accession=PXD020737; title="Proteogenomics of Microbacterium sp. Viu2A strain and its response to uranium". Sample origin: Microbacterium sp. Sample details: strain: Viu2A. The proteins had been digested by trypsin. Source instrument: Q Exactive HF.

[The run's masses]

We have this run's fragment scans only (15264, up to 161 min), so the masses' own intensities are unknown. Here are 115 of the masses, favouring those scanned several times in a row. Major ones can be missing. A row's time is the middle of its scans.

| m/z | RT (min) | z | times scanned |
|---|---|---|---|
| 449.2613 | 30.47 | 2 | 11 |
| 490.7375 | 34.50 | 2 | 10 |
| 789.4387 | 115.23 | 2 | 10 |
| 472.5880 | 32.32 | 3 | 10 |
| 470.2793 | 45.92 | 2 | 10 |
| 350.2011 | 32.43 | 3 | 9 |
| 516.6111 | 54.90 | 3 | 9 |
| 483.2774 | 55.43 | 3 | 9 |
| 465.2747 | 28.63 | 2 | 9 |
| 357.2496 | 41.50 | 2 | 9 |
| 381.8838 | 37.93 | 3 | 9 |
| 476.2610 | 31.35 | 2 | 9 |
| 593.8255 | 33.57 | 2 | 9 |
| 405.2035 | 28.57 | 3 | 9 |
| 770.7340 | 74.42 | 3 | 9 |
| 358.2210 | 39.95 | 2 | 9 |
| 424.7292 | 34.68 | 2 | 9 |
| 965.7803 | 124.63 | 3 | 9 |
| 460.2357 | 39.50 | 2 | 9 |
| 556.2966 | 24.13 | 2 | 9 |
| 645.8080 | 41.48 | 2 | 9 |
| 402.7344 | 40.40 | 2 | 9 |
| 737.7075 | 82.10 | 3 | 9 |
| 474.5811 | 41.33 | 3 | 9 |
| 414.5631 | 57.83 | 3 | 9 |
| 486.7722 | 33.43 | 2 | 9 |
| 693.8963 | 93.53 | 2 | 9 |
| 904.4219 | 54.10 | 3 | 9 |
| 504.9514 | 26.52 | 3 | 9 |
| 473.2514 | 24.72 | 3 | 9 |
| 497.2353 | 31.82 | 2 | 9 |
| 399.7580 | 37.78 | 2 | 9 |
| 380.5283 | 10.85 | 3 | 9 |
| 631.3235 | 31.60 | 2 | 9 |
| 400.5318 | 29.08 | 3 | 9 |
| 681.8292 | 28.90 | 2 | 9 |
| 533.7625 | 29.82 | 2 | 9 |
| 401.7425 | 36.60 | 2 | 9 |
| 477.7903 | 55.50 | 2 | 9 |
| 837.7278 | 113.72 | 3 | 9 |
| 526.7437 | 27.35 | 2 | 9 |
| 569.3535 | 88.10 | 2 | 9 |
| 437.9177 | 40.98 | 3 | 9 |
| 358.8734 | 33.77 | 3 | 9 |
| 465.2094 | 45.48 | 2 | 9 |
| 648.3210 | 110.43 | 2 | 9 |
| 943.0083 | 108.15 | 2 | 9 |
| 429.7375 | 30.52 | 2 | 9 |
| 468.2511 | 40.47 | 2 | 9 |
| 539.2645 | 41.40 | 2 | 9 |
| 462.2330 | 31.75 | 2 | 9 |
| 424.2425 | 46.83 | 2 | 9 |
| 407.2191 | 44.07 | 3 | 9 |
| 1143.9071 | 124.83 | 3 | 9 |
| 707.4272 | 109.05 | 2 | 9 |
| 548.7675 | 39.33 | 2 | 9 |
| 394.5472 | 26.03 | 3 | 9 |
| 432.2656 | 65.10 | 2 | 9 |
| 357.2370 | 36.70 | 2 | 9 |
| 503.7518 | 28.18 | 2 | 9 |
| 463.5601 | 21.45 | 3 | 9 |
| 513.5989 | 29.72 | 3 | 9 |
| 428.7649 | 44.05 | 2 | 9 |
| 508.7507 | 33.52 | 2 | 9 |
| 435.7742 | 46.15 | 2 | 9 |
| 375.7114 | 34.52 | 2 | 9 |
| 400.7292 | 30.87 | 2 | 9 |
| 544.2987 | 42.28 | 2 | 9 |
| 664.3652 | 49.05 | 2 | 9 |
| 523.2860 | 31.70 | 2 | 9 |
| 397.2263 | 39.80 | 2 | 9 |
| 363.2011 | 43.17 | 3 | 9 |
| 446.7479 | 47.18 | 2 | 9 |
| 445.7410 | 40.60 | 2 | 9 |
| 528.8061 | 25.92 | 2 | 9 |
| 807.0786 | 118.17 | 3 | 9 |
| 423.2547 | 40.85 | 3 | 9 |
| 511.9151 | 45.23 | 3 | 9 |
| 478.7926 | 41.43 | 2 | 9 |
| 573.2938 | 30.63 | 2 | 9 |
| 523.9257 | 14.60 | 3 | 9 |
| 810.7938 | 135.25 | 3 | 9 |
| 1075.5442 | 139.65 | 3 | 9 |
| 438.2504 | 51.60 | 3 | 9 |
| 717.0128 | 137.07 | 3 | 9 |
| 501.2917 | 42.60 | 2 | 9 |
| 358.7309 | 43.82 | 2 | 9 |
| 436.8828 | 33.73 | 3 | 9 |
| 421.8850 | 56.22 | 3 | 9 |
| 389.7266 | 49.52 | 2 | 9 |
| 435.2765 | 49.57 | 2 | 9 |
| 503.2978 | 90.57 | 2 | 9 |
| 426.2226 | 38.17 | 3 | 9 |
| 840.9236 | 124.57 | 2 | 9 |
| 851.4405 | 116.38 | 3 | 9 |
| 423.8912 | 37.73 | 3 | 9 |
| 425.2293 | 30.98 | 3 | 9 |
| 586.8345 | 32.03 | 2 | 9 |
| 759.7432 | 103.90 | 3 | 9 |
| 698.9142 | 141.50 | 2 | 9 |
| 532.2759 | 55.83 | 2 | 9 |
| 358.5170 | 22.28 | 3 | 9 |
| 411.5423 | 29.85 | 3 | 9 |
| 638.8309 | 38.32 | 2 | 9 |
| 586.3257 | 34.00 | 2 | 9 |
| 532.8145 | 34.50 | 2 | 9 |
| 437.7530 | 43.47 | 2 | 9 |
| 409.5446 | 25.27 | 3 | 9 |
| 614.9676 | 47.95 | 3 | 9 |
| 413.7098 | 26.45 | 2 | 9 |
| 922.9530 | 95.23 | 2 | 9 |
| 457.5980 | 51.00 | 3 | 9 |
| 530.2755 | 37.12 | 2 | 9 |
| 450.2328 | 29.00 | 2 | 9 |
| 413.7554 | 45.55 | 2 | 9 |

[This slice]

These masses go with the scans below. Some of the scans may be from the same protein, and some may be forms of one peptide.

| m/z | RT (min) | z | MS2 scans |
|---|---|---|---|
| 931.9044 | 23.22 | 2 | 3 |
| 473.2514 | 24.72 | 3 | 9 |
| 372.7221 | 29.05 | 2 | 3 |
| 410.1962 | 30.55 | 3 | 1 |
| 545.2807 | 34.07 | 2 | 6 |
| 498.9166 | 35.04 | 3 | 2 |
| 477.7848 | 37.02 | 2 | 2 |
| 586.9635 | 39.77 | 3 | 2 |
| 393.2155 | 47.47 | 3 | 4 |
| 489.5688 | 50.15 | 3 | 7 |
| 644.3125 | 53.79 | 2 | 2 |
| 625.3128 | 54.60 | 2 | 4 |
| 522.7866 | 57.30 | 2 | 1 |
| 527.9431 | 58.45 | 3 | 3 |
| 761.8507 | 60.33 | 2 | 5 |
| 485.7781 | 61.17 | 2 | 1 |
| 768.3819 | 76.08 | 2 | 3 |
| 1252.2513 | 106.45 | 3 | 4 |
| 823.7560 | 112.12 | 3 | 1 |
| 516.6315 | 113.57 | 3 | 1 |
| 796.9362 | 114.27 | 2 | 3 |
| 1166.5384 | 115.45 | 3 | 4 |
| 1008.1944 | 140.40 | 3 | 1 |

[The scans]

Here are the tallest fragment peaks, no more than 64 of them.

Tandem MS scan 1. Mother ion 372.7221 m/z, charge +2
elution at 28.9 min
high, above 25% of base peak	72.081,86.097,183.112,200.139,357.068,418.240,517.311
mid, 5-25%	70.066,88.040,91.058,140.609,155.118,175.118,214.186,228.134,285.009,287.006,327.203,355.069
Candidate peptides:
1) NLVGSVR (fairly high, 90%)
Annotated peaks: {"imm V": 72.08, "imm L/I": 86.10, "y1": 175.12, "a2": 200.14, "b2": 228.13, "b3": 327.20, "y4": 418.24, "y5": 517.31}

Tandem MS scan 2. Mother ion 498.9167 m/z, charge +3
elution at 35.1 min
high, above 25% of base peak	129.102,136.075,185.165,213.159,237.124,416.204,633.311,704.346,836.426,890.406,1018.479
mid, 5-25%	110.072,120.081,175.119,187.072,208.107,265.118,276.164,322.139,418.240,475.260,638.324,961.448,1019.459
Candidate peptides:
1) LVTYGAGEAGYHTR (high, 99%)
Annotated peaks: {"imm H": 110.07, "imm Y": 136.08, "y1": 175.12, "a2": 185.17, "int. GE": 187.07, "b2": 213.16, "int. TY-28": 237.12, "int. TY": 265.12, "y2": 276.16, "int. TYG": 322.14, "y5": 633.31, "y6": 704.35, "y8": 890.41, "y9": 961.45, "y10": 1018.48}

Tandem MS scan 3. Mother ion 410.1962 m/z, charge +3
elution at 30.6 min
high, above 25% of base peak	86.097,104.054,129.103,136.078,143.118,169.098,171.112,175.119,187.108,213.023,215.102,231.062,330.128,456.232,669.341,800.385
Candidate peptides:
1) VDDVMNVSGHR (high, 99%)
Annotated peaks: {"imm M": 104.05, "y1": 175.12, "a2": 187.11, "b2": 215.10, "int. DD": 231.06, "b3": 330.13, "y4": 456.23, "y6": 669.34, "y7": 800.39}

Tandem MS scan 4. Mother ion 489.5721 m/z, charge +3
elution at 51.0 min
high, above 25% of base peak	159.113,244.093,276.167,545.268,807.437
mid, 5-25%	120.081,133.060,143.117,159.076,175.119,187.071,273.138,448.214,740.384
Candidate peptides:
1) VALHWEGEPGDTR (fairly high, 90%)
Annotated peaks: {"a2": 143.12, "int. EG-28": 159.08, "y1": 175.12, "int. EG": 187.07, "y5^2": 273.14, "y2": 276.17, "y4": 448.21, "y5": 545.27}

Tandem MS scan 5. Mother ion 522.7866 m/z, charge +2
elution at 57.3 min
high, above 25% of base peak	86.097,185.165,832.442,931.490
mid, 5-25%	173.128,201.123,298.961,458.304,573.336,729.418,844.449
Candidate peptides:
1) LSDGVDVLAR (high, 99%)
Annotated peaks: {"imm L/I": 86.10, "a2": 173.13, "b2": 201.12, "y4": 458.30, "y5": 573.34, "y7": 729.42, "y8": 844.45, "y9": 931.49}

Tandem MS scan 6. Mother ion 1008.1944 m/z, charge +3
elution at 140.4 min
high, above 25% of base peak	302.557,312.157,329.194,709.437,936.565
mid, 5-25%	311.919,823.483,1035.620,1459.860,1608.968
Candidate peptides:
1) ILPIEDM[+15.9949]PFM[+15.9949]ADGTPVDIVLNPLGIPGR (low, 60%)
2) none of these (low, 40%)
Annotated peaks: {"int. PVD": 312.16, "y3": 329.19, "y7": 709.44, "y8": 823.48, "y9": 936.57, "y10": 1035.62, "y14": 1459.86}

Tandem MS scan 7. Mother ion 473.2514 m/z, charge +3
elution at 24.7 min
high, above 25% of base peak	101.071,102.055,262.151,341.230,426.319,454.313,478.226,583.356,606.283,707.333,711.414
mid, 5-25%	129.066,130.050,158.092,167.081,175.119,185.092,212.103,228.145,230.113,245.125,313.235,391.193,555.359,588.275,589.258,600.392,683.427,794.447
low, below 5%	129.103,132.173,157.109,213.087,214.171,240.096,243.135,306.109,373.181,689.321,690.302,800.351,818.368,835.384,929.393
Candidate peptides:
1) RALLEQTQSESR (high, 99%)
Annotated peaks: {"imm Q": 101.07, "imm E": 102.06, "y1-18": 157.11, "y1-17": 158.09, "y1": 175.12, "int. QT-18": 212.10, "b2": 228.15, "int. QT": 230.11, "int. LE": 243.14, "y2-17": 245.13, "y2": 262.15, "a3": 313.24, "b3": 341.23, "y3-18": 373.18, "y3": 391.19, "a4": 426.32, "b4": 454.31, "y4": 478.23, "a5": 555.36, "b5": 583.36, "y5-18": 588.28, "y5-17": 589.26, "y5": 606.28, "y6-18": 689.32, "y6-17": 690.30, "y6": 707.33, "b6": 711.41, "b7-18": 794.45, "y7-17": 818.37, "y7": 835.38}

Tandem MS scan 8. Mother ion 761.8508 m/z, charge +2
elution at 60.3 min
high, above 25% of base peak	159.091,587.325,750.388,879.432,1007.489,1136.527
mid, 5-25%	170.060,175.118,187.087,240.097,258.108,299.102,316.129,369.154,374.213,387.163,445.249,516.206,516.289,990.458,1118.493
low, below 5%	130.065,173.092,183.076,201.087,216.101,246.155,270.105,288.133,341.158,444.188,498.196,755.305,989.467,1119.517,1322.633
Candidate peptides:
1) EAWEQEYAAAQAR (high, 99%)
Annotated peaks: {"imm W": 159.09, "a2": 173.09, "y1": 175.12, "b2-18": 183.08, "b2": 201.09, "int. EQ-18": 240.10, "y2": 246.16, "int. EQ": 258.11, "int. WE-28": 288.13, "int. WE": 316.13, "b3-18": 369.15, "y3": 374.21, "b3": 387.16, "int. WEQ": 444.19, "y4": 445.25, "b4-18": 498.20, "b4": 516.21, "y5": 516.29, "y6": 587.33, "y7": 750.39, "b6-18": 755.31, "y8": 879.43, "y9-18": 989.47, "y9-17": 990.46, "y9": 1007.49, "y10-17": 1119.52, "y10": 1136.53}

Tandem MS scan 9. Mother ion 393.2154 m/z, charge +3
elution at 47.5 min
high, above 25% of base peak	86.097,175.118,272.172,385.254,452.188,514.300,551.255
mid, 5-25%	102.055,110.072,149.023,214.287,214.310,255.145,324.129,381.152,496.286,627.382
Candidate peptides:
1) GAHDAVIEIPR (high, 99%)
Annotated peaks: {"imm L/I": 86.10, "imm E": 102.06, "imm H": 110.07, "y1": 175.12, "y2-17": 255.15, "y2": 272.17, "int. AHD": 324.13, "b4": 381.15, "y3": 385.25, "b5": 452.19, "y4-18": 496.29, "y4": 514.30, "b6": 551.26, "y5": 627.38}

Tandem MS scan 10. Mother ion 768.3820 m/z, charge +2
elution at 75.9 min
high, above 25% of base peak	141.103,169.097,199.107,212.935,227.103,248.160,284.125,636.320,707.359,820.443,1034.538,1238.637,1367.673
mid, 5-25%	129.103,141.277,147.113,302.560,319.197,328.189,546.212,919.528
Candidate peptides:
1) APEGFDVLATTDATK (high, 99%)
Annotated peaks: {"y1-18": 129.10, "a2": 141.10, "y1": 147.11, "b2": 169.10, "int. PE-28": 199.11, "int. PE": 227.10, "y2": 248.16, "int. PEG": 284.13, "y3": 319.20, "int. DVL": 328.19, "y6": 636.32, "y7": 707.36, "y8": 820.44, "y10": 1034.54, "y12": 1238.64, "y13": 1367.67}

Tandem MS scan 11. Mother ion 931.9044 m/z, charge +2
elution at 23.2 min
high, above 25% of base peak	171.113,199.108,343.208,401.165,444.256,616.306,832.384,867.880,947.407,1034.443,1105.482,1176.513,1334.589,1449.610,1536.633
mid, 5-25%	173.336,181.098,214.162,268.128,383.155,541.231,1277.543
Candidate peptides:
1) GAPTSDGTAASDTDGDTPAR (high, 99%)
Annotated peaks: {"int. PT-28": 171.11, "int. PT-18": 181.10, "int. PT": 199.11, "y3": 343.21, "int. PTSD": 401.17, "y4": 444.26, "y6": 616.31, "y8": 832.38, "y18^2": 867.88, "y9": 947.41, "y10": 1034.44, "y11": 1105.48, "y12": 1176.51, "y13": 1277.54, "y14": 1334.59, "y15": 1449.61, "y16": 1536.63}

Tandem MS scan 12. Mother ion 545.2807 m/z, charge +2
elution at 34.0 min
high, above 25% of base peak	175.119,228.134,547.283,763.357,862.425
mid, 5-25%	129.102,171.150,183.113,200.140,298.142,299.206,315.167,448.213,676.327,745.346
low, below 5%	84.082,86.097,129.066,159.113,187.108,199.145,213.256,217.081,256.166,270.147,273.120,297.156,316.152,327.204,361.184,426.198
Candidate peptides:
1) AGVVSEVSADR (high, 99%)
Annotated peaks: {"b2": 129.07, "int. VS-28": 159.11, "int. VV-28": 171.15, "y1": 175.12, "int. VS": 187.11, "int. VV": 199.15, "a3": 200.14, "int. SE": 217.08, "b3": 228.13, "int. GVV": 256.17, "y2-17": 273.12, "int. VSE-18": 298.14, "a4": 299.21, "int. VSE": 316.15, "b4": 327.20, "y3": 361.18, "y4": 448.21, "y5": 547.28, "y6": 676.33, "y7-18": 745.35, "y7": 763.36, "y8": 862.43}

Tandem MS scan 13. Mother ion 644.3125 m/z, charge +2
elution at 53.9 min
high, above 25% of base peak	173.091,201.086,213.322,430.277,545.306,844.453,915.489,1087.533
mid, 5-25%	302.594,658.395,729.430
Candidate peptides:
1) AEGDADAIDLAAR (high, 99%)
Annotated peaks: {"a2": 173.09, "b2": 201.09, "y4": 430.28, "y5": 545.31, "y6": 658.40, "y7": 729.43, "y8": 844.45, "y9": 915.49, "y11": 1087.53}

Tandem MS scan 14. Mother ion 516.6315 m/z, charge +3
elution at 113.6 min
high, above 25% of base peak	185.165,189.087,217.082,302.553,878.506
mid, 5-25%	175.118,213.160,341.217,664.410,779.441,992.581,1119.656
Candidate peptides:
1) SELVQIVDLFTKR (high, 99%)
Annotated peaks: {"y1": 175.12, "int. LV-28": 185.17, "a2": 189.09, "int. LV": 213.16, "b2": 217.08, "int. LVQ": 341.22, "y5": 664.41, "y6": 779.44, "y7": 878.51, "y9": 1119.66}

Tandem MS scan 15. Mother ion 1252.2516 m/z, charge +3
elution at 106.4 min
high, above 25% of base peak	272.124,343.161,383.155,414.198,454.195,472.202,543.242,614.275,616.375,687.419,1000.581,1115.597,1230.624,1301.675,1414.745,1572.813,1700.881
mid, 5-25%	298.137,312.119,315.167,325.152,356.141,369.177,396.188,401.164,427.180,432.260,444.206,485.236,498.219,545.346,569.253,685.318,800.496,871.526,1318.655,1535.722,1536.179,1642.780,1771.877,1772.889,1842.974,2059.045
Candidate peptides:
1) AAEAEAAAGDDFGGQSFTSEAAGAGTLADDEALAALREK (high, 99%)
Annotated peaks: {"b3": 272.12, "a4": 315.17, "b4-18": 325.15, "b4": 343.16, "int. AEAE": 401.16, "y3": 432.26, "a5": 444.21, "b5-18": 454.20, "b5": 472.20, "b6": 543.24, "y4": 545.35, "b7": 614.28, "y5": 616.38, "b8": 685.32, "y6": 687.42, "y7": 800.50, "y8": 871.53, "y9": 1000.58, "y10": 1115.60, "y11": 1230.62, "y12": 1301.68, "y27^2": 1318.66, "y13": 1414.75, "y31^2": 1535.72, "y15": 1572.81, "y17": 1700.88, "y19": 1842.97, "y21": 2059.05}

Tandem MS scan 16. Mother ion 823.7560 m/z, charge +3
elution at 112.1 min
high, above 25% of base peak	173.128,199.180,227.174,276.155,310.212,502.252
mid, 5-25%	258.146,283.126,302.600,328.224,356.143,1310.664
Candidate peptides:
1) LITVDAADTFLGHLQGVTDPEEK (low, 60%)
2) none of these (low, 40%)
Annotated peaks: {"a2": 199.18, "b2": 227.17, "y2-18": 258.15, "y2": 276.16, "b3-18": 310.21, "b3": 328.22, "int. PEE": 356.14, "y4": 502.25}

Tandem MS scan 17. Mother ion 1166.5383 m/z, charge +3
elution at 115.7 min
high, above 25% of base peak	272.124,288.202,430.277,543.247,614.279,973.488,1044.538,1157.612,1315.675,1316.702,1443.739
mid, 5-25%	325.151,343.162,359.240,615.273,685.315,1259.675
Compared with scan 15, this peptide measures about 257.14 Da lighter. The peaks in common include that scan's b3, b4, b6, b7 and b8. Moved by the same mass: scan 15's y4 to 288.20 (y2 here), y5 to 359.24 (y3 here), y6 to 430.28 (y4 here), y11 to 973.49 (y9 here), y12 to 1044.54 (y10 here).
Candidate peptides:
1) AAEAEAAAGDDFGGQSFTSEAAGAGTLADDEALAALR (fairly high, 90%)
Annotated peaks: {"b3": 272.12, "y2": 288.20, "b4-18": 325.15, "b4": 343.16, "y3": 359.24, "y4": 430.28, "b6": 543.25, "b7": 614.28, "b8": 685.32, "y9": 973.49, "y10": 1044.54, "y11": 1157.61, "y13": 1315.68, "y15": 1443.74}

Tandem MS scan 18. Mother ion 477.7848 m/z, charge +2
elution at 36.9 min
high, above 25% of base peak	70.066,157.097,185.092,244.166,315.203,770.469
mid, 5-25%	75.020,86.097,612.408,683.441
Candidate peptides:
1) SPSAAIIAPK (high, 99%)
Annotated peaks: {"imm P": 70.07, "imm L/I": 86.10, "a2": 157.10, "b2": 185.09, "y2": 244.17, "y3": 315.20, "y6": 612.41, "y7": 683.44}

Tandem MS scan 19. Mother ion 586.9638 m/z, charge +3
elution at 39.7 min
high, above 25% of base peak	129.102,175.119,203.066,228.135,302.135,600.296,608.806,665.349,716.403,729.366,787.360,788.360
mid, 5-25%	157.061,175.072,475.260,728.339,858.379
Candidate peptides:
1) SDVQIGGRDDLQQATR (high, 99%)
Annotated peaks: {"a2": 175.07, "y1": 175.12, "b2": 203.07, "int. VQ": 228.14, "b3": 302.14, "y4": 475.26, "b6": 600.30, "y11^2": 608.81, "y12^2": 665.35, "y6": 716.40, "y13^2": 729.37}

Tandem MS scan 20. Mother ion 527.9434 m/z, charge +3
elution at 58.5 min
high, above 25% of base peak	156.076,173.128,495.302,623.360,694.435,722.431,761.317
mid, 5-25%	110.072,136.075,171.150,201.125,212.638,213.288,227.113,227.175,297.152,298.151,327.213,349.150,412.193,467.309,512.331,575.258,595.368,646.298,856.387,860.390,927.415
Candidate peptides:
1) GRIPAQVVDAYNAAH (high, 99%)
Annotated peaks: {"imm H": 110.07, "imm Y": 136.08, "y1": 156.08, "b4^2": 212.64, "y2": 227.11, "y3": 298.15, "b3": 327.21, "int. AYN": 349.15, "y4": 412.19, "a5": 467.31, "b5": 495.30, "y5": 575.26, "a6": 595.37, "b6": 623.36, "y6": 646.30, "a7": 694.44, "b7": 722.43, "y7": 761.32, "y8": 860.39}

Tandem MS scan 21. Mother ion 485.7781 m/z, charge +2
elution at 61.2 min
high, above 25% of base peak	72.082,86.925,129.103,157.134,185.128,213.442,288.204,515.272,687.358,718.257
Candidate peptides:
1) ALVTAPGWR (fairly high, 90%)
Annotated peaks: {"imm V": 72.08, "a2": 157.13, "b2": 185.13, "y4": 515.27, "y6": 687.36}

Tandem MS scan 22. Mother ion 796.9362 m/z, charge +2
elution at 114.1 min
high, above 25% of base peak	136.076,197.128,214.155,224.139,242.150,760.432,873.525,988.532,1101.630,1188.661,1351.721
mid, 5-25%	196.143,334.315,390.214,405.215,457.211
Candidate peptides:
1) QLYSLDLGSLIAGSR (high, 99%)
Annotated peaks: {"imm Y": 136.08, "a2": 214.16, "b2-18": 224.14, "b2": 242.15, "y4": 390.21, "b3": 405.22, "y8": 760.43, "y9": 873.53, "y10": 988.53, "y11": 1101.63, "y12": 1188.66, "y13": 1351.72}

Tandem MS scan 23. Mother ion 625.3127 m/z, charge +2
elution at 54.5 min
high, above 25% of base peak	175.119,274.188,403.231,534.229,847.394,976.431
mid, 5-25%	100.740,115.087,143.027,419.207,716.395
Candidate peptides:
1) RFDDVVDEVR (high, 99%)
Annotated peaks: {"y1": 175.12, "y2": 274.19, "y3": 403.23, "b3": 419.21, "b4": 534.23, "y6": 716.40, "b7": 847.39, "b8": 976.43}

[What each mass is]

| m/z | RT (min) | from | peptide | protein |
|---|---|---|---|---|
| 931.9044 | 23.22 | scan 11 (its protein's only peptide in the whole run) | GAPTSDGTAASDTDGDTPAR | Uncharacterized protein (A0A4Y4B831) (rests on one peptide) |
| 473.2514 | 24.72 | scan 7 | RALLEQTQSESR | rpsA |
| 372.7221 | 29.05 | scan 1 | NLVGSVR | phosphoserine transaminase (A0AAD3ZZJ2) |
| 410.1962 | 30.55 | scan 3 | VDDVMNVSGHR | acs |
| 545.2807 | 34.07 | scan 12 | AGVVSEVSADR | rpoB |
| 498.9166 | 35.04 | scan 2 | LVTYGAGEAGYHTR | a variant or close relative of Rhamnan synthesis F family protein (A0ACD4B2B5) |
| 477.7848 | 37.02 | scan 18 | SPSAAIIAPK | Glycosyltransferase family 2 protein (A0AAD3X5U6) |
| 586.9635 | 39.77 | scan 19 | SDVQIGGRDDLQQATR | Kojibiose phosphorylase (A0A4Y4B456) |
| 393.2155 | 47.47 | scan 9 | GAHDAVIEIPR | Inorganic diphosphatase (A0ACD4B822) |
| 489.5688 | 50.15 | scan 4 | VALHWEGEPGDTR | acs |
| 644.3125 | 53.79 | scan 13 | AEGDADAIDLAAR | Polyprenyl synthetase family protein (A0AAD3X3J1) |
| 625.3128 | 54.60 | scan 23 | RFDDVVDEVR | Phospho-2-dehydro-3-deoxyheptonate aldolase (A0A4Y4B7J5) |
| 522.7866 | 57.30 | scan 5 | LSDGVDVLAR | dxs2 |
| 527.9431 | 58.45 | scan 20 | GRIPAQVVDAYNAAH | Lsr2 family protein (A0AAD3ZZ37) |
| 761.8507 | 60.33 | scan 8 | EAWEQEYAAAQAR | rpsA |
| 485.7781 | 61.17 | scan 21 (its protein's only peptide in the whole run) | ALVTAPGWR | Biotin/lipoate A/B protein ligase family protein (A0AAJ5VAB9) (rests on one peptide) |
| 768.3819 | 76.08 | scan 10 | APEGFDVLATTDATK | guaA |
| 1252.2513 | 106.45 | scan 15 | AAEAEAAAGDDFGGQSFTSEAAGAGTLADDEALAALREK | rpsA |
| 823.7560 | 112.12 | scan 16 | LITVDAADTFLGHLQGVTDPEEK (uncertain) | guaA, if the peptide is right |
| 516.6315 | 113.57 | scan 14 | SELVQIVDLFTKR | ATP-dependent Clp protease ATP-binding protein (A0A4Y4BBA9) |
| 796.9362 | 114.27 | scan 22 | QLYSLDLGSLIAGSR | ATP-dependent Clp protease ATP-binding protein (A0A4Y4BBA9) |
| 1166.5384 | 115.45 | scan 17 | AAEAEAAAGDDFGGQSFTSEAAGAGTLADDEALAALR | rpsA |
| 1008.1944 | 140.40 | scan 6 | ILPIEDM[+15.9949]PFM[+15.9949]ADGTPVDIVLNPLGIPGR (uncertain) | rpoB, if the peptide is right |

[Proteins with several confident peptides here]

- Scans 3 and 4: 2 peptides of Acetate--CoA ligase (acs, A0ACD4B3K6, Microbacterium maritypicum). These scans cover residues 96-108 and 524-534 of its 655 residues.
- Scans 7, 8, 15 and 17: 4 peptides of 30S ribosomal protein S1 (rpsA, A0ACD4B9M4, Microbacterium maritypicum). These scans cover residues 190-201, 417-429 and 440-478 of its 484 residues.
- Scans 14 and 22: 2 peptides of ATP-dependent Clp protease ATP-binding protein (F6W70_02015, A0A4Y4BBA9, Microbacterium maritypicum). These scans cover residues 246-260 and 725-737 of its 844 residues.